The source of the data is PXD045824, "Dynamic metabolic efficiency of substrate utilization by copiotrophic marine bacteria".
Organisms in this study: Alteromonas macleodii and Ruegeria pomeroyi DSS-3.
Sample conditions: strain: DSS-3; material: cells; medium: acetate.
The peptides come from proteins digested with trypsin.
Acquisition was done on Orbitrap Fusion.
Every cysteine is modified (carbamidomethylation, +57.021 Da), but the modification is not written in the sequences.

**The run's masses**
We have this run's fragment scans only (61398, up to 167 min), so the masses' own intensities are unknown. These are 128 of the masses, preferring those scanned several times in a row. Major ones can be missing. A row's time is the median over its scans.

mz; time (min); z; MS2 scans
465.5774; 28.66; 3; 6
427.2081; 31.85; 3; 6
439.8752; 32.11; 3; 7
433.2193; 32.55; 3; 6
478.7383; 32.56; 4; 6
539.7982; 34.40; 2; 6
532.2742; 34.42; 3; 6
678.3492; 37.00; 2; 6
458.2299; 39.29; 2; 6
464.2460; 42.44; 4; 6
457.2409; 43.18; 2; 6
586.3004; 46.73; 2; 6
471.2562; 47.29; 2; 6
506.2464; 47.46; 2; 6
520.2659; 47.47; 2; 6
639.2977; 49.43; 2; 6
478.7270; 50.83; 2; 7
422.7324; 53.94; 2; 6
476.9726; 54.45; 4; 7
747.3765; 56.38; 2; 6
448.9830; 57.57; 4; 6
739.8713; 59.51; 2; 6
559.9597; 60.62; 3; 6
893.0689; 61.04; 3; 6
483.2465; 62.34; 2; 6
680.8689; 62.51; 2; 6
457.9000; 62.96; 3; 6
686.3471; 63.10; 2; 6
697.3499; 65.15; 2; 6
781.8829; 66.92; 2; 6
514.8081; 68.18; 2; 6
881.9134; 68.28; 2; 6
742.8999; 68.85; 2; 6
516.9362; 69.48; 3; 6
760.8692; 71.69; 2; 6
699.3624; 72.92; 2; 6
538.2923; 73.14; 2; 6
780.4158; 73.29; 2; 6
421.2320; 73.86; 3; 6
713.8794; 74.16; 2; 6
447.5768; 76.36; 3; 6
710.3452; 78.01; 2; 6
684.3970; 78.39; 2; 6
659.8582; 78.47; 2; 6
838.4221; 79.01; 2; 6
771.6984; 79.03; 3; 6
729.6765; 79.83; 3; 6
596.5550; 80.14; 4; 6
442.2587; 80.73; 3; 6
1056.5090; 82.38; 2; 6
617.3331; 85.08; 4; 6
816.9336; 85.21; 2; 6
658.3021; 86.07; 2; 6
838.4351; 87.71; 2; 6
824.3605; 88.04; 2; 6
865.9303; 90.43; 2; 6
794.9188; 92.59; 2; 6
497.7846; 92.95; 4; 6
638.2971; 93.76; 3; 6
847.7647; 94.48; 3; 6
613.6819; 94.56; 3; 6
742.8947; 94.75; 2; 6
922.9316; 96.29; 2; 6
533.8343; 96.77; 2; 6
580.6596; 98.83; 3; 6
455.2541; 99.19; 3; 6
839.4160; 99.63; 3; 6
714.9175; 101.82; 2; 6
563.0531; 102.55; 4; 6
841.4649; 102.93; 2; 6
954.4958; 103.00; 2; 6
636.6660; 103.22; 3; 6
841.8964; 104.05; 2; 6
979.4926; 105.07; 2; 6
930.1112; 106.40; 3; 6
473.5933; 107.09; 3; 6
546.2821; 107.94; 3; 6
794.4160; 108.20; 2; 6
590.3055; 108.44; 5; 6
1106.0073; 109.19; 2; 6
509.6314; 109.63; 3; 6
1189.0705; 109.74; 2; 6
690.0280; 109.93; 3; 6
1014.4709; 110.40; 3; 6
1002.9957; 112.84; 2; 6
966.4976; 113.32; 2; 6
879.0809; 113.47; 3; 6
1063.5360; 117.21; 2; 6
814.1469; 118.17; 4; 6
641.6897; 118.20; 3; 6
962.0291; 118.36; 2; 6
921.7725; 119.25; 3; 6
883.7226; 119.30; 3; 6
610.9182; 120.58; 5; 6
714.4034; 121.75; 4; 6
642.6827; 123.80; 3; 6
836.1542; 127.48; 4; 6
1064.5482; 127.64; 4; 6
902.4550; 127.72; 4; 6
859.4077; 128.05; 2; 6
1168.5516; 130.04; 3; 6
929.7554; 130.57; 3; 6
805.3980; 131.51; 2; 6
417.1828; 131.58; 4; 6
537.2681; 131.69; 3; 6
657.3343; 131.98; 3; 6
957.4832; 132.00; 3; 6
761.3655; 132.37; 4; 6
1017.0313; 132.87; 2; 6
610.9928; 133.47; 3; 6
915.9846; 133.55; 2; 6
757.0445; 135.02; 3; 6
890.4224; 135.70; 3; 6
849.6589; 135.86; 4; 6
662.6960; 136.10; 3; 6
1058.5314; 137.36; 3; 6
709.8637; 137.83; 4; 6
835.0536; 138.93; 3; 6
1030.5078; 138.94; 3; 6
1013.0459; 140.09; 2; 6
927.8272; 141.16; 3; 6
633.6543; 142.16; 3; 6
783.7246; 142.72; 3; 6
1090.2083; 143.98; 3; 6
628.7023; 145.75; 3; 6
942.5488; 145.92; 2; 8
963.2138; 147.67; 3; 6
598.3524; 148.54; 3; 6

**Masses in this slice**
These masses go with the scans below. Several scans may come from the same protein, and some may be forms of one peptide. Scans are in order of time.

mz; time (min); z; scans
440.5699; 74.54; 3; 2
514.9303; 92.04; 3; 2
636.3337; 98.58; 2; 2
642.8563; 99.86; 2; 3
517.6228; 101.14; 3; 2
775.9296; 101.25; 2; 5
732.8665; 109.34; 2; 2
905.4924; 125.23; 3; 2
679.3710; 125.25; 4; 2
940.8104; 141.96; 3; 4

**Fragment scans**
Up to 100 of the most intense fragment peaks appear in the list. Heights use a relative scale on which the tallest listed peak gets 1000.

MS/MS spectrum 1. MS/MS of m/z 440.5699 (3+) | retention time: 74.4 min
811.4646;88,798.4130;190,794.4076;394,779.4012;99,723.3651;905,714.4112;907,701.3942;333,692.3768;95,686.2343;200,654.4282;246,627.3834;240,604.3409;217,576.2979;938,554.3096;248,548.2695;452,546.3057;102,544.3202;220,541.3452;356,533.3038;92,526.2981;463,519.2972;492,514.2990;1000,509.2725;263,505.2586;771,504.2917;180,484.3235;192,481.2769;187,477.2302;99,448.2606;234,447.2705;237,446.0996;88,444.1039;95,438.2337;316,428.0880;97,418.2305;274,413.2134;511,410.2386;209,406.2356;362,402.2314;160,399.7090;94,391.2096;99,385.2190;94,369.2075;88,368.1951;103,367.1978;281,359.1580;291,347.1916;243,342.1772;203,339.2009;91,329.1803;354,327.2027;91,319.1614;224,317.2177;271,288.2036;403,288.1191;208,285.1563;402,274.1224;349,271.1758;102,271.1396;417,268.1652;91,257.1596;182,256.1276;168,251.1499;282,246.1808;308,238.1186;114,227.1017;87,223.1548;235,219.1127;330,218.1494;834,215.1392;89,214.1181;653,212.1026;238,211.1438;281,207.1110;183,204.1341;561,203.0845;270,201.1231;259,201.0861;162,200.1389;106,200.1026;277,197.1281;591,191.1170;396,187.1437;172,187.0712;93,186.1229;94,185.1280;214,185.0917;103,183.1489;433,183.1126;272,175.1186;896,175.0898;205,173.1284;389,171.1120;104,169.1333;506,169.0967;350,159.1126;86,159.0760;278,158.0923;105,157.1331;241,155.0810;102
Top candidate: AAAAQLAFASAEAK
Certainty: very high, 99%
Ions assigned: 186.1229: a3, 200.1389: y2-H2O, 201.1231: y2-NH3, 214.1181: b3, 218.1494: y2, 257.1596: a4, 271.1396: AAQ internal, 285.1563: b4, 288.1191: SAE internal, 329.1803: y3-H2O, 342.1772: AAAQ internal, 347.1916: y3, 359.1580: ASAE internal, 385.2190: a5, 413.2134: b5, 418.2305: y4, 505.2586: y5, 509.2725: b6-NH3, 526.2981: b6, 576.2979: y6, 723.3651: y7, 794.4076: y8, 798.4130: b9-NH3

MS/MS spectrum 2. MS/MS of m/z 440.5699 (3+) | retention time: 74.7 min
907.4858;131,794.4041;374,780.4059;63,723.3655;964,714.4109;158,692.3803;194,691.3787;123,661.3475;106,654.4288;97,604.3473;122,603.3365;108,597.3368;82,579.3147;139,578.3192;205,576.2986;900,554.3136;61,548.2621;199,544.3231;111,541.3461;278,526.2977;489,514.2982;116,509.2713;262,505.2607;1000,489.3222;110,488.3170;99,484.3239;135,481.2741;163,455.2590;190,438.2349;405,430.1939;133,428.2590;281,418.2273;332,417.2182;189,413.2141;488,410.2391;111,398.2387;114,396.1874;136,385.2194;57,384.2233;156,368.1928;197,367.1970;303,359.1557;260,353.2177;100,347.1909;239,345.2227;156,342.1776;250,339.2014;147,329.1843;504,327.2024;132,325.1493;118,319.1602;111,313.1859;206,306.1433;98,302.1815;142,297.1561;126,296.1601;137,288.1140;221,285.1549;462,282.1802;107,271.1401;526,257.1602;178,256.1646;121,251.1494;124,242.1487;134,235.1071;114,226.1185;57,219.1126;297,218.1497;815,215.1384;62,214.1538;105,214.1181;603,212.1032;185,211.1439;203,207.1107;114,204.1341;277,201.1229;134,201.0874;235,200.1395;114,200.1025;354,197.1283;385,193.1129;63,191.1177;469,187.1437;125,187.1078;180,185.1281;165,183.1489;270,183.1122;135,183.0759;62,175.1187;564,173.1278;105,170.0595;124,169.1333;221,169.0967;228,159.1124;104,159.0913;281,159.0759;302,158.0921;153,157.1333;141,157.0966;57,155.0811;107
The same precursor as scan 1 and at about the same time. Recurring here: that scan's b6, y2, y3, y4, y5, y6, y7 and y8.
Top candidate: AAAAQLAFASAEAK
Certainty: very high, 99%
Ions assigned: 200.1395: y2-H2O, 201.1229: y2-NH3, 214.1181: b3, 218.1497: y2, 257.1602: a4, 271.1401: AAQ internal, 285.1549: b4, 306.1433: FAS internal, 313.1859: AQL internal, 329.1843: y3-H2O, 342.1776: AAAQ internal, 347.1909: y3, 359.1557: ASAE internal, 384.2233: AAQL internal, 385.2194: a5, 396.1874: b5-NH3, 413.2141: b5, 418.2273: y4, 505.2607: y5, 509.2713: b6-NH3, 526.2977: b6, 576.2986: y6, 597.3368: b7, 723.3655: y7, 794.4041: y8, 907.4858: y9

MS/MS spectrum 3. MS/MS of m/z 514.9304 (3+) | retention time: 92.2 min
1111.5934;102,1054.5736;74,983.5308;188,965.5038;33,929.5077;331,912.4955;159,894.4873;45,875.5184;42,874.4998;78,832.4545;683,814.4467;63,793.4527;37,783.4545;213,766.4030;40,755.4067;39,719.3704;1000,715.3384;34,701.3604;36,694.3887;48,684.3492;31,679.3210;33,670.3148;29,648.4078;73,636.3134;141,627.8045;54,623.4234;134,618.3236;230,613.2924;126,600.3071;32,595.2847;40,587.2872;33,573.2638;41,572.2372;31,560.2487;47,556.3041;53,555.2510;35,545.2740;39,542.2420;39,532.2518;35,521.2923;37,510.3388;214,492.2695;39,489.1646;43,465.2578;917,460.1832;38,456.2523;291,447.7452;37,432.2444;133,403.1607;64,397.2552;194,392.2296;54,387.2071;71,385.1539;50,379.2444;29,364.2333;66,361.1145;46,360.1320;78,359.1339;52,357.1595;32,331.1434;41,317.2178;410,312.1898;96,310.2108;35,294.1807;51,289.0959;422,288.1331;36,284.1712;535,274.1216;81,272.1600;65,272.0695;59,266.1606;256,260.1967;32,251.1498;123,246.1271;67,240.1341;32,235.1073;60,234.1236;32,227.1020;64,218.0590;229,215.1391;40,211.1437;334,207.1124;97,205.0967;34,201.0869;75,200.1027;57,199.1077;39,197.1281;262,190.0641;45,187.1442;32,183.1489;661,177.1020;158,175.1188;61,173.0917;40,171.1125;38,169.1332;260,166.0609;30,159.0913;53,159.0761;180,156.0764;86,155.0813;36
Top candidate: TGICGAAECLLIHK
Certainty: very high, 99%
Ions assigned: 159.0761: b2, 200.1027: GAA internal, 266.1606: y2-H2O, 272.1600: b3, 284.1712: y2, 289.0959: CGA internal, 331.1434: GIC internal, 360.1320: CGAA internal, 361.1145: AEC internal, 364.2333: LIH internal, 379.2444: y3-H2O, 385.1539: ECL-H2O internal, 387.2071: CLL internal, 392.2296: y6 2+, 397.2552: y3, 403.1607: ECL internal, 447.7452: y7-H2O 2+, 492.2695: y8 2+, 510.3388: y4, 532.2518: a6, 542.2420: b6-H2O, 556.3041: y10 2+, 560.2487: b6, 623.4234: y5, 627.8045: y11-NH3 2+, 636.3134: y11 2+, 684.3492: y12-NH3 2+, 783.4545: y6, 894.4873: y7-H2O, 912.4955: y7, 983.5308: y8, 1054.5736: y9, 1111.5934: y10
Further peaks fit a co-eluting peptide: VPLTWDGLK/2 at m/z 514.79, with 197.1281: b2, 260.1967: y2, 310.2108: b3, 317.2178: y3, 432.2444: y4, 618.3236: y5, 719.3704: y6, 832.4545: y7, 929.5077: y8

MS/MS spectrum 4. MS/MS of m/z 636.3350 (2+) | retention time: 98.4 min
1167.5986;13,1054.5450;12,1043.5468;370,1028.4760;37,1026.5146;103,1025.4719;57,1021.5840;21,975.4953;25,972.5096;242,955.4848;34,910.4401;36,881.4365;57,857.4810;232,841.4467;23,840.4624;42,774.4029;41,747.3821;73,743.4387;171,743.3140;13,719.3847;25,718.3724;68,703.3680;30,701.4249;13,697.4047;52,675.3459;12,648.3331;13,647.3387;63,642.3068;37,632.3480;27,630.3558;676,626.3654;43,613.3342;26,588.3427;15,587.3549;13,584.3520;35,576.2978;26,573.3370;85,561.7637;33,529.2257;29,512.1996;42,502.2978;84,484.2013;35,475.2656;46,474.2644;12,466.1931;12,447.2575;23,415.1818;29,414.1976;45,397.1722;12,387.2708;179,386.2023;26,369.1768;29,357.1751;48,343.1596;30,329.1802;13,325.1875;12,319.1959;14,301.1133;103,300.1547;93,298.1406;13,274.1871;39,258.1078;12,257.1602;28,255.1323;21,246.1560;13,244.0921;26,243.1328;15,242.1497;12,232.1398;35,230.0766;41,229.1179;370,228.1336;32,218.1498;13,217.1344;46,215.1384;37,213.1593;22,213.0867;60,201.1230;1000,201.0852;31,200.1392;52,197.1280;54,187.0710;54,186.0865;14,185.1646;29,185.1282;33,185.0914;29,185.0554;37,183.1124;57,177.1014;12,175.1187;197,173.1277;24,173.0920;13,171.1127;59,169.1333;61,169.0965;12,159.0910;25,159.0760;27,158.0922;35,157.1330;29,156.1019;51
Top candidate: DIADNLGADLVR
Certainty: very high, 99%
Ions assigned: 157.1330: IA-CO internal, 158.0922: y1-NH3, 159.0760: AD-CO internal, 171.1127: LG internal, 175.1187: y1, 185.1282: IA internal, 185.1646: LV-CO internal, 187.0710: AD internal, 200.1392: NL-CO internal, 201.1230: a2, 213.1593: LV internal, 228.1336: NL internal, 229.1179: b2, 230.0766: DN internal, 242.1497: LGA internal, 244.0921: GAD internal, 257.1602: y2-NH3, 274.1871: y2, 300.1547: b3, 301.1133: ADN internal, 343.1596: DNL internal, 357.1751: LGAD internal, 387.2708: y3, 397.1722: b4-H2O, 414.1976: IADN internal, 415.1818: b4, 502.2978: y4, 512.1996: b5-NH3, 529.2257: b5, 573.3370: y5, 613.3342: y6-NH3, 630.3558: y6, 642.3068: b6, 743.4387: y7, 840.4624: y8-NH3, 857.4810: y8, 955.4848: y9-NH3, 972.5096: y9, 1026.5146: y10-NH3, 1043.5468: y10

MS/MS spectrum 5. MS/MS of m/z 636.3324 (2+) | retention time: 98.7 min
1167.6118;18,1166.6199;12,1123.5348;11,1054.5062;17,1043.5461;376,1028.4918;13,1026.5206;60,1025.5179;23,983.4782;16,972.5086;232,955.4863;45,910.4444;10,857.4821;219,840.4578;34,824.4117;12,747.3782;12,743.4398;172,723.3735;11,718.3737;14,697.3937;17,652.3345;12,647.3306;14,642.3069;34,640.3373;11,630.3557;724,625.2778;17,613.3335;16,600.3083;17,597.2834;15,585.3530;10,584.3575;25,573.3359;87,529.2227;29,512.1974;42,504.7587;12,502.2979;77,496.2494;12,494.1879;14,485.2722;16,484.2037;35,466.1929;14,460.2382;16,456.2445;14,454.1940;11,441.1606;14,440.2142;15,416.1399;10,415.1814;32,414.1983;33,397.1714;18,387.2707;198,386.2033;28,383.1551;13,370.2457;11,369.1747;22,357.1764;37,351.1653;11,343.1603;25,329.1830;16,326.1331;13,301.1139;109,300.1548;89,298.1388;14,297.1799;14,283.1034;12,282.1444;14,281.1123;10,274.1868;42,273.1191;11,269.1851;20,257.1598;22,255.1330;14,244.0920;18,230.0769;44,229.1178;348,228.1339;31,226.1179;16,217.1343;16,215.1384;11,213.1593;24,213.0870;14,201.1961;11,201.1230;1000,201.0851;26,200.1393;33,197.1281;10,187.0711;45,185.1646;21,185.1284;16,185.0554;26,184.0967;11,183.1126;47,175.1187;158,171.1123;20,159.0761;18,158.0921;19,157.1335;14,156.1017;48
The same precursor as scan 4 and at about the same time. Shared peaks include scan 4's y3, y4, y5, y6, y7, y8, y9 and y10.
Top candidate: DIADNLGADLVR
Certainty: very high, 99%
Ions assigned: 157.1335: IA-CO internal, 158.0921: y1-NH3, 159.0761: AD-CO internal, 171.1123: LG internal, 175.1187: y1, 185.1284: IA internal, 185.1646: LV-CO internal, 187.0711: AD internal, 200.1393: NL-CO internal, 201.1230: a2, 213.1593: LV internal, 228.1339: NL internal, 229.1178: b2, 230.0769: DN internal, 244.0920: GAD internal, 257.1598: y2-NH3, 274.1868: y2, 282.1444: b3-H2O, 300.1548: b3, 301.1139: ADN internal, 343.1603: DNL internal, 357.1764: LGAD internal, 370.2457: y3-NH3, 387.2707: y3, 397.1714: b4-H2O, 414.1983: IADN internal, 415.1814: b4, 485.2722: y4-NH3, 502.2979: y4, 512.1974: b5-NH3, 529.2227: b5, 573.3359: y5, 613.3335: y6-NH3, 625.2778: b6-NH3, 630.3557: y6, 642.3069: b6, 743.4398: y7, 840.4578: y8-NH3, 857.4821: y8, 955.4863: y9-NH3, 972.5086: y9, 1026.5206: y10-NH3, 1043.5461: y10

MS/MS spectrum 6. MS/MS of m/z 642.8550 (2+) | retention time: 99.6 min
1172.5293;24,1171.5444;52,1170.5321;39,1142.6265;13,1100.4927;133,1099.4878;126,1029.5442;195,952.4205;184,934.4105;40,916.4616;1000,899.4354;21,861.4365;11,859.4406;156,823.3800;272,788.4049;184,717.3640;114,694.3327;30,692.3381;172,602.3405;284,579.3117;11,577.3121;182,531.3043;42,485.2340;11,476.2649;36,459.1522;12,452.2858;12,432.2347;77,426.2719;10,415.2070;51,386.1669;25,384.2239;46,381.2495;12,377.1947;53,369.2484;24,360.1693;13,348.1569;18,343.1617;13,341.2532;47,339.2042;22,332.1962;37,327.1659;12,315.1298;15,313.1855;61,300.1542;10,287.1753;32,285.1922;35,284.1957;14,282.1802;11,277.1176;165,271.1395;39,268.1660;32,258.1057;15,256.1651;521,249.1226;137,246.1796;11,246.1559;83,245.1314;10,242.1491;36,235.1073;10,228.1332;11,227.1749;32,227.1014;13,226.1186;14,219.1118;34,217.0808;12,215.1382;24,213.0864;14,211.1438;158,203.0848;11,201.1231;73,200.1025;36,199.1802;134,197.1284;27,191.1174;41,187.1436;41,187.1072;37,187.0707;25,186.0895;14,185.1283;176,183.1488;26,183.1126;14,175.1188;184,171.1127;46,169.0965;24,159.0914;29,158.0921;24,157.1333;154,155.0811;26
Top candidate: AALIGAADAVWAR
Certainty: very high, 99%
Ions assigned: 158.0921: y1-NH3, 159.0914: imm. W, 171.1127: IG internal, 175.1188: y1, 187.0707: AD internal, 199.1802: LI-CO internal, 200.1025: GAA internal, 227.1749: LI internal, 242.1491: IGA internal, 246.1559: y2, 256.1651: b3, 258.1057: AAD internal, 284.1957: LIG internal, 313.1855: IGAA internal, 315.1298: GAAD internal, 341.2532: a4, 369.2484: b4, 415.2070: y3-NH3, 426.2719: b5, 432.2347: y3, 531.3043: y4, 602.3405: y5, 717.3640: y6, 788.4049: y7, 859.4406: y8, 899.4354: y9-NH3, 916.4616: y9, 1029.5442: y10, 1142.6265: y11
Further peaks fit a co-eluting peptide: LAFEMDTVMAR/2 at m/z 642.31, with 185.1283: b2, 332.1962: b3, 377.1947: y3, 476.2649: y4, 577.3121: y5, 692.3381: y6, 823.3800: y7, 952.4205: y8, 1099.4878: y9, 1170.5321: y10

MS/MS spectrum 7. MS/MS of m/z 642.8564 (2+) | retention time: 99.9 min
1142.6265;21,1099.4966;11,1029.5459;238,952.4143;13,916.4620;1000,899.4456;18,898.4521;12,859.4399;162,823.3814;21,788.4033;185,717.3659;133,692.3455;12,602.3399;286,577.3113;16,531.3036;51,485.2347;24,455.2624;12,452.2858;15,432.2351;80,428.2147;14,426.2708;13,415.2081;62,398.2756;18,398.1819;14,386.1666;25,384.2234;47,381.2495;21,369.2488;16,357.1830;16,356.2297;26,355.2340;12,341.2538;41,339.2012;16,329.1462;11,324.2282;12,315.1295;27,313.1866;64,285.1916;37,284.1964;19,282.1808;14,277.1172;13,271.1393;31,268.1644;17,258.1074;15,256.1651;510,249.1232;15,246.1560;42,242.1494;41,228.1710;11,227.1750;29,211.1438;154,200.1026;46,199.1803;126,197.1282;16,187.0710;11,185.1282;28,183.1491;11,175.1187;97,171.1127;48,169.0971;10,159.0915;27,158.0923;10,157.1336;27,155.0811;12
The same precursor as scan 6 and at about the same time. The peaks in common include that scan's y4, y5, y6, y7, y8, y9, y10 and y11.
Top candidate: AALIGAADAVWAR
Certainty: very high, 99%
Ions assigned: 157.1336: AL-CO internal, 158.0923: y1-NH3, 159.0915: imm. W, 171.1127: IG internal, 175.1187: y1, 185.1282: AL internal, 187.0710: AD internal, 199.1803: LI-CO internal, 200.1026: GAA internal, 227.1750: LI internal, 228.1710: a3, 242.1494: IGA internal, 246.1560: y2, 256.1651: b3, 258.1074: AAD internal, 284.1964: LIG internal, 313.1866: IGAA internal, 315.1295: GAAD internal, 329.1462: AADA internal, 341.2538: a4, 355.2340: ALIG internal, 369.2488: b4, 398.2756: a5, 415.2081: y3-NH3, 426.2708: b5, 432.2351: y3, 531.3036: y4, 602.3399: y5, 717.3659: y6, 788.4033: y7, 859.4399: y8, 898.4521: y9-H2O, 916.4620: y9, 1029.5459: y10, 1142.6265: y11

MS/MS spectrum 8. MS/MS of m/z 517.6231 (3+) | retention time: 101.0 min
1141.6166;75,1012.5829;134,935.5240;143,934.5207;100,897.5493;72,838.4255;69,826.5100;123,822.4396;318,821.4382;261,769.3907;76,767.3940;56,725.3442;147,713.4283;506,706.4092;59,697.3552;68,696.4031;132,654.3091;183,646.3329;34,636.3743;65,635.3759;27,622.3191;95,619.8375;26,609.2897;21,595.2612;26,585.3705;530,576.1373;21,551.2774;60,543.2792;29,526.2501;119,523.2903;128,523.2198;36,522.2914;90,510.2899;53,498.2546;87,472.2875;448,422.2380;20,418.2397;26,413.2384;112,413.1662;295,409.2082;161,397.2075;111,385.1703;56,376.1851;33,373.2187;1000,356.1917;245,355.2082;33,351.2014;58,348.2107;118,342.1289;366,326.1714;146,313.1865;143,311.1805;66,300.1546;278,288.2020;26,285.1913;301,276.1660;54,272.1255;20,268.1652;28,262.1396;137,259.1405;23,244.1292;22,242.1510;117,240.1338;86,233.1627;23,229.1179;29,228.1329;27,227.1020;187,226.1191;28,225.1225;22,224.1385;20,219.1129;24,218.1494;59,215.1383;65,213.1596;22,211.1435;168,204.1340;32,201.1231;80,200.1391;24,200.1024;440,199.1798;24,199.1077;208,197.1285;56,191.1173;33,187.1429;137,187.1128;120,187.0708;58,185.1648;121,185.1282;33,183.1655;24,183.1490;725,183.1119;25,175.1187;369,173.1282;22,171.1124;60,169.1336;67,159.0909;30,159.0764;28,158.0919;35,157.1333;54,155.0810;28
Top candidate: AAGLPEDAIQLVPTR
Certainty: very high, 99%
Ions assigned: 157.1333: AI-CO internal, 158.0919: y1-NH3, 159.0764: DA-CO internal, 169.1336: VP-CO internal, 171.1124: GL internal, 175.1187: y1, 183.1490: LP-CO internal, 185.1282: AI internal, 185.1648: LV-CO internal, 187.0708: DA internal, 187.1128: y3 2+, 197.1285: VP internal, 199.1077: PT internal, 200.1024: b3, 211.1435: LP internal, 213.1596: LV internal, 227.1020: PE internal, 228.1329: y4-NH3 2+, 242.1510: IQ internal, 259.1405: y2-NH3, 268.1652: GLP internal, 276.1660: y2, 285.1913: a4, 300.1546: DAI internal, 313.1865: b4, 342.1289: PED internal, 348.2107: y6-H2O 2+, 355.2082: y3-H2O, 356.1917: y3-NH3, 373.2187: y3, 397.2075: GLPE internal, 413.1662: PEDA internal, 472.2875: y4, 526.2501: PEDAI internal, 585.3705: y5, 619.8375: y11 2+, 654.3091: b7, 696.4031: y6-NH3, 713.4283: y6, 725.3442: b8, 826.5100: y7, 838.4255: b9, 897.5493: y8, 1012.5829: y9, 1141.6166: y10

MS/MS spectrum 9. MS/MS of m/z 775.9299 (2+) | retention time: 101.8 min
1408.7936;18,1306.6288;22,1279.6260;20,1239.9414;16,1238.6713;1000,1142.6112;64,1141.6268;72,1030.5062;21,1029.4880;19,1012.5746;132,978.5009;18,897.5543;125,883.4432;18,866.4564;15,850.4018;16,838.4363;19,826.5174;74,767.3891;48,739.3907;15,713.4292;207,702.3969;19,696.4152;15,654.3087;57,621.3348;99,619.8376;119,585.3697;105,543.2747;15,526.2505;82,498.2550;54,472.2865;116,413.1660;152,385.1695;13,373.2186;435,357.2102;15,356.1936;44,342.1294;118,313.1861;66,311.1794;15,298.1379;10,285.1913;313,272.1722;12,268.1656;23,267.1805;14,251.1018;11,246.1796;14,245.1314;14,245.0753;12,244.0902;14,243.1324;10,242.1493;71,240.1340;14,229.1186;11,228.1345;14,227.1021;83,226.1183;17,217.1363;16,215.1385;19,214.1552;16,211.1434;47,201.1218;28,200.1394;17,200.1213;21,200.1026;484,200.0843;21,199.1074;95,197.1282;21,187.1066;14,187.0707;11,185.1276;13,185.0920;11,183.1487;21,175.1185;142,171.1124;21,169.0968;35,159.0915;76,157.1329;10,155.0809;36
Same neutral mass as scan 8, at another charge. Recurring here: scan 8's y4, y5, y6, y7, y8, y9, y10 and y11 2+.
Top candidate: AAGLPEDAIQLVPTR
Certainty: very high, 99%
Ions assigned: 157.1329: AI-CO internal, 171.1124: GL internal, 175.1185: y1, 183.1487: LP-CO internal, 185.1276: AI internal, 187.0707: DA internal, 197.1282: VP internal, 199.1074: PT internal, 200.1026: b3, 211.1434: LP internal, 214.1552: IQ-CO internal, 227.1021: PE internal, 242.1493: IQ internal, 245.0753: ED internal, 268.1656: GLP internal, 285.1913: a4, 313.1861: b4, 342.1294: PED internal, 356.1936: y3-NH3, 373.2186: y3, 413.1660: PEDA internal, 472.2865: y4, 526.2505: PEDAI internal, 585.3697: y5, 619.8376: y11 2+, 654.3087: b7, 713.4292: y6, 826.5174: y7, 838.4363: b9, 897.5543: y8, 1012.5746: y9, 1141.6268: y10, 1238.6713: y11

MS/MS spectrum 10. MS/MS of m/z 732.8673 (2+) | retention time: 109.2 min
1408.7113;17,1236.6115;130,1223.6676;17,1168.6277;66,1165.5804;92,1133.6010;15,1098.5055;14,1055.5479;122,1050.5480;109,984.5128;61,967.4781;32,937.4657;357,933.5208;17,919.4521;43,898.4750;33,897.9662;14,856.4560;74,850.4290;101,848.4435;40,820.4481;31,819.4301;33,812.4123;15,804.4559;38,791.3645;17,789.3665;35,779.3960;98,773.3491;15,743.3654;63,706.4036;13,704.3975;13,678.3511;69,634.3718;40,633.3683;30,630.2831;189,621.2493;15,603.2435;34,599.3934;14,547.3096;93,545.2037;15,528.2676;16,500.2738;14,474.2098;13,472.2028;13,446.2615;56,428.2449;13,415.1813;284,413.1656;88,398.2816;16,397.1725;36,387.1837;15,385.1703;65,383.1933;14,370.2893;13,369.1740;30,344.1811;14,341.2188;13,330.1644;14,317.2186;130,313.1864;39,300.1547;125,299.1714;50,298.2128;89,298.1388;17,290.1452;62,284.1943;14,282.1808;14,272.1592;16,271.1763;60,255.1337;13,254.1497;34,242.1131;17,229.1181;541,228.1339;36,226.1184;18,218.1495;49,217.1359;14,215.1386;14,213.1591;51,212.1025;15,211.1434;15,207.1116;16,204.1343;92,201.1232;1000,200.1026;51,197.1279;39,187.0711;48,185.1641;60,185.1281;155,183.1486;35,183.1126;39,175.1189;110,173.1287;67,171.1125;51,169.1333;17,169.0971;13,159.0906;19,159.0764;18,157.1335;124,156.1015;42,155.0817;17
Top candidate: DIADISATMTELGK
Certainty: very high, 99%
Ions assigned: 157.1335: IA-CO internal, 159.0764: SA internal, 171.1125: LG internal, 185.1281: IA internal, 187.0711: AD internal, 201.1232: a2, 204.1343: y2, 229.1181: b2, 272.1592: a3, 300.1547: b3, 317.2186: y3, 344.1811: TEL internal, 397.1725: b4-H2O, 415.1813: b4, 428.2449: y4-H2O, 446.2615: y4, 500.2738: a5, 528.2676: b5, 547.3096: y5, 678.3511: y6, 779.3960: y7, 850.4290: y8, 919.4521: y9-H2O, 937.4657: y9, 1050.5480: y10, 1165.5804: y11, 1236.6115: y12

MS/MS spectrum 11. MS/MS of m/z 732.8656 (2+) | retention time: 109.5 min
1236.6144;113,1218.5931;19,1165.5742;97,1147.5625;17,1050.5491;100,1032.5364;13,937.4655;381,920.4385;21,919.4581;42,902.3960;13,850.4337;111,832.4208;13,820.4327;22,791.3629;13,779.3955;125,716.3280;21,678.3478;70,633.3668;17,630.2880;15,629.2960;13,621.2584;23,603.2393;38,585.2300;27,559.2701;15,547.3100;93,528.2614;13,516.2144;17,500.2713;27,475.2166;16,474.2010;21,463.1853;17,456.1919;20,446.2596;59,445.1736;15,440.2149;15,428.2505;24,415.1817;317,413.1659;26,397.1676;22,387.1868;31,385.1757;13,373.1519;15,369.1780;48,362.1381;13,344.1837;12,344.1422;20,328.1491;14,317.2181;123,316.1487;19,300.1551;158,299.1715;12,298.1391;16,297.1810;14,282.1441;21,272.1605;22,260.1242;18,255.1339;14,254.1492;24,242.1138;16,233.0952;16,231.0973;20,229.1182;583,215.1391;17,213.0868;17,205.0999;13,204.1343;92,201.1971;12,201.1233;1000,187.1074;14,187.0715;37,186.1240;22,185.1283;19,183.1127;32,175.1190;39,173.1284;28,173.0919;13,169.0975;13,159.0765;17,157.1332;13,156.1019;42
Same precursor as scan 10 and at about the same time. Recurring here: that scan's y5, y6, y7, y8, y9, y10, y11 and y12.
Top candidate: DIADISATMTELGK
Certainty: very high, 99%
Ions assigned: 157.1332: IA-CO internal, 159.0765: SA internal, 173.0919: AT internal, 185.1283: IA internal, 186.1240: y2-H2O, 187.0715: AD internal, 187.1074: y2-NH3, 201.1233: a2, 204.1343: y2, 205.0999: TM-CO internal, 213.0868: TE-H2O internal, 229.1182: b2, 231.0973: TE internal, 233.0952: TM internal, 242.1138: SAT-H2O internal, 260.1242: SAT internal, 272.1605: a3, 282.1441: b3-H2O, 298.1391: DIS-H2O internal, 300.1551: b3, 316.1487: DIS internal, 317.2181: y3, 344.1837: TEL internal, 362.1381: MTE internal, 387.1868: a4, 397.1676: b4-H2O, 415.1817: b4, 428.2505: y4-H2O, 446.2596: y4, 463.1853: TMTE internal, 500.2713: a5, 528.2614: b5, 547.3100: y5, 678.3478: y6, 779.3955: y7, 832.4208: y8-H2O, 850.4337: y8, 919.4581: y9-H2O, 920.4385: y9-NH3, 937.4655: y9, 1032.5364: y10-H2O, 1050.5491: y10, 1147.5625: y11-H2O, 1165.5742: y11, 1218.5931: y12-H2O, 1236.6144: y12

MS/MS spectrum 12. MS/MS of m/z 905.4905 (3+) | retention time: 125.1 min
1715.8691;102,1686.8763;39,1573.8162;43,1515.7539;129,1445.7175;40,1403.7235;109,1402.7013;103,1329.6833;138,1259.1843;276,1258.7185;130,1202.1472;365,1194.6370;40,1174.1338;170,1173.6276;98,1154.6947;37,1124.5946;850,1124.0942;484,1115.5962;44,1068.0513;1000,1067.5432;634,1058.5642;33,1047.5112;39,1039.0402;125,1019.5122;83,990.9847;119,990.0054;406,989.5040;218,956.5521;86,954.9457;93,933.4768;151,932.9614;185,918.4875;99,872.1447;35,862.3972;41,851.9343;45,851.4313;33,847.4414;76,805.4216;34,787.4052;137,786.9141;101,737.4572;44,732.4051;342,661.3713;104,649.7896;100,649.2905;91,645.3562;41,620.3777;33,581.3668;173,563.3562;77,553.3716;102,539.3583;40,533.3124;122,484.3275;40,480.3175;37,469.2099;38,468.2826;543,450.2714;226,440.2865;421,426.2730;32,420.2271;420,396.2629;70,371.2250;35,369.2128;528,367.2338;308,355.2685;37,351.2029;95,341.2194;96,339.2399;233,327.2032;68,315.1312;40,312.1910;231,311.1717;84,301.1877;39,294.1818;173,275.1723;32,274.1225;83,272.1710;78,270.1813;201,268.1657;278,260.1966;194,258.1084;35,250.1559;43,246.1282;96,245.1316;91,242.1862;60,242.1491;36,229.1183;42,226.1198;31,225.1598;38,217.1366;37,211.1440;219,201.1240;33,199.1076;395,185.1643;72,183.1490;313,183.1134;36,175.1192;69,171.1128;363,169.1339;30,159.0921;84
Top candidate: TPLGVIGVIYESRPNVTADAGALCLK
Certainty: very high, 99%
Ions assigned: 171.1128: a2, 183.1134: VT-H2O internal, 183.1490: PL-CO internal, 199.1076: b2, 201.1240: VT internal, 211.1440: PL internal, 242.1491: GAL internal, 242.1862: y2-H2O, 246.1282: LC-CO internal, 258.1084: ADA internal, 260.1966: y2, 268.1657: PLG internal, 270.1813: LGV internal, 274.1225: LC internal, 294.1818: b3-H2O, 311.1717: PNV internal, 312.1910: b3, 315.1312: ADAG internal, 327.2032: GVIG internal, 341.2194: a4, 351.2029: b4-H2O, 367.2338: PLGV internal, 369.2128: b4, 420.2271: y3, 440.2865: a5, 450.2714: b5-H2O, 468.2826: b5, 480.3175: PLGVI internal, 533.3124: y4, 553.3716: a6, 563.3562: b6-H2O, 581.3668: b6, 620.3777: b7-H2O, 661.3713: y6, 732.4051: y7, 737.4572: b8, 786.9141: y15 2+, 847.4414: y8, 851.4313: y16 2+, 851.9343: y16 2+ M+1, 932.9614: y17 2+, 989.5040: y18 2+, 990.0054: y18 2+ M+1, 1019.5122: y10, 1039.0402: y19 2+, 1067.5432: y20 2+, 1068.0513: y20 2+ M+1, 1115.5962: y21-NH3 2+, 1124.0942: y21 2+, 1124.5946: y21 2+ M+1, 1173.6276: y22 2+, 1174.1338: y22 2+ M+1, 1202.1472: y23 2+, 1329.6833: y13

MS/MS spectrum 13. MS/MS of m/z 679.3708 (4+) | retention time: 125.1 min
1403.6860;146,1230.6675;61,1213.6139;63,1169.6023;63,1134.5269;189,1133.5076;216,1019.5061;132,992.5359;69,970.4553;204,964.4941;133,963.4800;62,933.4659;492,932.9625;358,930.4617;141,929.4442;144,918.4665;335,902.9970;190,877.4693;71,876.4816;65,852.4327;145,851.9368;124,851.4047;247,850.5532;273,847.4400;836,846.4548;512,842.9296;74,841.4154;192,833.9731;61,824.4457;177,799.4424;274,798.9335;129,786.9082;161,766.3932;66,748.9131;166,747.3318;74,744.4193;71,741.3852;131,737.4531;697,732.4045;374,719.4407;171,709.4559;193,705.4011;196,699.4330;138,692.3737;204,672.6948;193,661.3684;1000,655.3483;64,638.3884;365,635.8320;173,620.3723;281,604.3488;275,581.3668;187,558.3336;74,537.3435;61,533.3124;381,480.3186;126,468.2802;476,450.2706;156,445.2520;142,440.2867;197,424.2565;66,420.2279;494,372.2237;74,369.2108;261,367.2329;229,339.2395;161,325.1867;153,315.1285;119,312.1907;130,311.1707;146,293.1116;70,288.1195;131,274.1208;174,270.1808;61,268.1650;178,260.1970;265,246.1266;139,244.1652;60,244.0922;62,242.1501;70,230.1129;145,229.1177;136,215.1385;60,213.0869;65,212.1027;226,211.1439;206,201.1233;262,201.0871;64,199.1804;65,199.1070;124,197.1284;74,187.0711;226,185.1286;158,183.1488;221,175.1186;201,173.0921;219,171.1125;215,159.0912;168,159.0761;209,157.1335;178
The same neutral mass as scan 12, at another charge and at about the same time. Shared peaks include that scan's y3, y4, y6, y7, y8, y10, y15 2+ and y17 2+.
Top candidate: TPLGVIGVIYESRPNVTADAGALCLK
Certainty: very high, 99%
Ions assigned: 157.1335: AL-CO internal, 159.0761: AD-CO internal, 171.1125: a2, 173.0921: TA internal, 183.1488: PL-CO internal, 185.1286: AL internal, 187.0711: AD internal, 199.1070: b2, 201.1233: VT internal, 211.1439: PL internal, 212.1027: PN internal, 242.1501: GAL internal, 244.0922: DAG internal, 246.1266: LC-CO internal, 260.1970: y2, 268.1650: PLG internal, 270.1808: LGV internal, 274.1208: LC internal, 288.1195: TAD internal, 293.1116: YE internal, 311.1707: PNV internal, 312.1907: b3, 315.1285: ADAG internal, 367.2329: PLGV internal, 369.2108: b4, 420.2279: y3, 440.2867: a5, 450.2706: b5-H2O, 468.2802: b5, 480.3186: PLGVI internal, 533.3124: y4, 581.3668: b6, 604.3488: y5, 620.3723: b7-H2O, 638.3884: b7, 661.3684: y6, 709.4559: a8, 719.4407: b8-H2O, 732.4045: y7, 737.4531: b8, 786.9082: y15 2+, 798.9335: b15 2+, 842.9296: y16-NH3 2+, 847.4400: y8, 850.5532: b9, 918.4665: y9, 932.9625: y17 2+, 933.4659: y17 2+ M+1, 1019.5061: y10

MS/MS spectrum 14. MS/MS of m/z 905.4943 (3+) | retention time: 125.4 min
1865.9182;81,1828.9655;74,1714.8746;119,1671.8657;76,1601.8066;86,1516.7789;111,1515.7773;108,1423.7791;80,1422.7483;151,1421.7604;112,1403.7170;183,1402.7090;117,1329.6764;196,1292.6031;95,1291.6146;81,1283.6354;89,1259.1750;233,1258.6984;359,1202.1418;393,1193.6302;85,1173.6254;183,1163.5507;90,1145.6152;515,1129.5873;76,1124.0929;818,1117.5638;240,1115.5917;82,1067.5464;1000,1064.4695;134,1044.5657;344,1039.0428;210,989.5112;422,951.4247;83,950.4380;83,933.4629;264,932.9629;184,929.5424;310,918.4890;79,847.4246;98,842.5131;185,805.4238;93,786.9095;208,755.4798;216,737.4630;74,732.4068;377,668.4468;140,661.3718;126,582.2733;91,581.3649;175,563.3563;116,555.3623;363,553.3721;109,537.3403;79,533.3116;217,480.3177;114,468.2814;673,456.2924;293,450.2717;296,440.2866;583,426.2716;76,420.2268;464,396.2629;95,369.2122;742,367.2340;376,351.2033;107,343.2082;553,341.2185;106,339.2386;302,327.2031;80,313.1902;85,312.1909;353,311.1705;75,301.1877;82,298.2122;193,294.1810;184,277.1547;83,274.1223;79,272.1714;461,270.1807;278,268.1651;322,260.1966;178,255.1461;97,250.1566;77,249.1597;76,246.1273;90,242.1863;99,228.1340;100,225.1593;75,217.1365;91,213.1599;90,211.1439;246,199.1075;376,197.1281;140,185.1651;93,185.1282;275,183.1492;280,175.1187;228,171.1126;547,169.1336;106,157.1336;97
The same neutral mass as scan 13, at another charge and at about the same time. The peaks in common include that scan's y2, y3, y4, y6, y7, y8, y15 2+ and y17 2+.
Top candidate: TPLGVIGVIYESRPNVTADAGALCLK
Certainty: high, 90%
Ions assigned: 157.1336: AL-CO internal, 171.1126: a2, 183.1492: PL-CO internal, 185.1282: AL internal, 185.1651: VI-CO internal, 199.1075: b2, 211.1439: PL internal, 213.1599: VI internal, 242.1863: y2-H2O, 246.1273: LC-CO internal, 249.1597: IY-CO internal, 260.1966: y2, 268.1651: PLG internal, 270.1807: LGV internal, 274.1223: LC internal, 277.1547: IY internal, 294.1810: b3-H2O, 311.1705: PNV internal, 312.1909: b3, 327.2031: GVIG internal, 341.2185: a4, 351.2033: b4-H2O, 367.2340: PLGV internal, 369.2122: b4, 420.2268: y3, 440.2866: a5, 450.2717: b5-H2O, 468.2814: b5, 480.3177: PLGVI internal, 533.3116: y4, 537.3403: PLGVIG internal, 553.3721: a6, 563.3563: b6-H2O, 581.3649: b6, 661.3718: y6, 732.4068: y7, 737.4630: b8, 786.9095: y15 2+, 847.4246: y8, 932.9629: y17 2+, 933.4629: y17 2+ M+1, 989.5112: y18 2+, 1039.0428: y19 2+, 1067.5464: y20 2+, 1115.5917: y21-NH3 2+, 1124.0929: y21 2+, 1173.6254: y22 2+, 1193.6302: y23-NH3 2+, 1202.1418: y23 2+, 1329.6764: y13

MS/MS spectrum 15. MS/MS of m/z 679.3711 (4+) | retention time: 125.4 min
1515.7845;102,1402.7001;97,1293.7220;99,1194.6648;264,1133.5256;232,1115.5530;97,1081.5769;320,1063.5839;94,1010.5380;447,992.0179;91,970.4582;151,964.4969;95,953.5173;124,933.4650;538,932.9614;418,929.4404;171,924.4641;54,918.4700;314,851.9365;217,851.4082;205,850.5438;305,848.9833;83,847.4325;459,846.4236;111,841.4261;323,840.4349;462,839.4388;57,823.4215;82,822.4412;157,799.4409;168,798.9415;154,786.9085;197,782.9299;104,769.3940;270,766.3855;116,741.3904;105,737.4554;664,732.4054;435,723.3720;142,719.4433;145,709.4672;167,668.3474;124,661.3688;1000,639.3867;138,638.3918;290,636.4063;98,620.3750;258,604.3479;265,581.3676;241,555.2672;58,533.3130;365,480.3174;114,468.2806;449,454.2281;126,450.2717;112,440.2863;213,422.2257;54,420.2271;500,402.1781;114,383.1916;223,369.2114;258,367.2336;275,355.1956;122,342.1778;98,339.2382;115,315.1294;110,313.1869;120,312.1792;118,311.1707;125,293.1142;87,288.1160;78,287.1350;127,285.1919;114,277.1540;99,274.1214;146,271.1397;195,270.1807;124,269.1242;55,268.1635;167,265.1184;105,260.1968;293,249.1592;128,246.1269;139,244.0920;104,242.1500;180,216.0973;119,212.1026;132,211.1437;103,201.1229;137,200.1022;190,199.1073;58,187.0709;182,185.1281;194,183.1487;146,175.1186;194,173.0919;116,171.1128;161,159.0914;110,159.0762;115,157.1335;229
The same precursor as scan 13 and at about the same time. Recurring here: that scan's y4, y5, y6, y7, y8, y9, y15 2+ and y17 2+.
Top candidate: TPLGVIGVIYESRPNVTADAGALCLK
Certainty: very high, 99%
Ions assigned: 171.1128: a2, 199.1073: b2, 200.1022: AGA internal, 242.1500: GAL internal, 244.0920: DAG internal, 260.1968: y2, 268.1635: PLG internal, 270.1807: LGV internal, 288.1160: TAD internal, 311.1707: PNV internal, 313.1869: AGAL internal, 315.1294: ADAG internal, 367.2336: PLGV internal, 369.2114: b4, 402.1781: GALC internal, 420.2271: y3, 440.2863: a5, 450.2717: b5-H2O, 468.2806: b5, 480.3174: PLGVI internal, 533.3130: y4, 581.3676: b6, 604.3479: y5, 620.3750: b7-H2O, 638.3918: b7, 661.3688: y6, 719.4433: b8-H2O, 732.4054: y7, 737.4554: b8, 786.9085: y15 2+, 798.9415: b15 2+, 799.4409: b15 2+ M+1, 847.4325: y8, 850.5438: b9, 918.4700: y9, 932.9614: y17 2+, 933.4650: y17 2+ M+1

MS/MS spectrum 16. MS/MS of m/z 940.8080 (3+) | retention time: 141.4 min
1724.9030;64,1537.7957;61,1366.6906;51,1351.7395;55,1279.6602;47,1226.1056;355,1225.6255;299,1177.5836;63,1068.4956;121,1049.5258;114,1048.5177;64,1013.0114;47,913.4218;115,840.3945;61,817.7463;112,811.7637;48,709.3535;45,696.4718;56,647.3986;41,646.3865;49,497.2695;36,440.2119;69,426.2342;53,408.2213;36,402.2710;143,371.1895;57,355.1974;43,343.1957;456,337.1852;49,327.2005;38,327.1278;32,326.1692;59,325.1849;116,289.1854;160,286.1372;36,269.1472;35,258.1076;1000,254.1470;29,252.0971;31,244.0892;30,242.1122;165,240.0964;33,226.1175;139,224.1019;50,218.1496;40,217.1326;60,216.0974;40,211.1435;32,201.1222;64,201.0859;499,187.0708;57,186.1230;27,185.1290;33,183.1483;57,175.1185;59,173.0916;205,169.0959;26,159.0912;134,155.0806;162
Top candidate: AEGLPGSLAATEADWGKEYLDMIIAAK
Certainty: high, 90%
Ions assigned: 155.0806: PG internal, 159.0912: imm. W, 173.0916: a2, 183.1483: LP-CO internal, 185.1290: LA internal, 186.1230: GK internal, 187.0708: EG internal, 201.0859: b2, 201.1222: y2-NH3, 211.1435: LP internal, 218.1496: y2, 224.1019: PGS-H2O internal, 240.0964: b3-H2O, 242.1122: PGS internal, 258.1076: b3, 289.1854: y3, 325.1849: GLPG internal, 343.1957: a4, 355.1974: LPGS internal, 371.1895: b4, 402.2710: y4, 426.2342: PGSLA internal, 497.2695: PGSLAA internal, 646.3865: y6, 1013.0114: y18 2+, 1048.5177: y19 2+, 1225.6255: y23 2+, 1351.7395: y12, 1366.6906: y26-NH3 2+, 1537.7957: y13

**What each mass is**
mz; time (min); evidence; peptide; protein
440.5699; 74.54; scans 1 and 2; AAAAQLAFASAEAK; proA
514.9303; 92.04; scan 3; TGICGAAECLLIHK; proA
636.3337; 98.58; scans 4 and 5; DIADNLGADLVR; proA
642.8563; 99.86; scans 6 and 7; AALIGAADAVWAR; proA
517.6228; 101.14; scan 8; AAGLPEDAIQLVPTR; proA
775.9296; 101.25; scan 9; AAGLPEDAIQLVPTR; proA
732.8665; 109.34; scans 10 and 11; DIADISATMTELGK; proA
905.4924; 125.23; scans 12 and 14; TPLGVIGVIYESRPNVTADAGALCLK; proA
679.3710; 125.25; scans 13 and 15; TPLGVIGVIYESRPNVTADAGALCLK; proA
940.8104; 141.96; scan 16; AEGLPGSLAATEADWGKEYLDMIIAAK; proA

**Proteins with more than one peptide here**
- Scans 1, 2, 3, 4, 5, 6, 7, 8, 9, 10, 11, 12, 13, 14, 15 and 16: 8 peptides of Gamma-glutamyl phosphate reductase (proA, Q5LRY6). These scans cover residues 3-16, 20-33, 35-47, 119-144, 174-188, 259-284 and 295-321 of its 417 residues.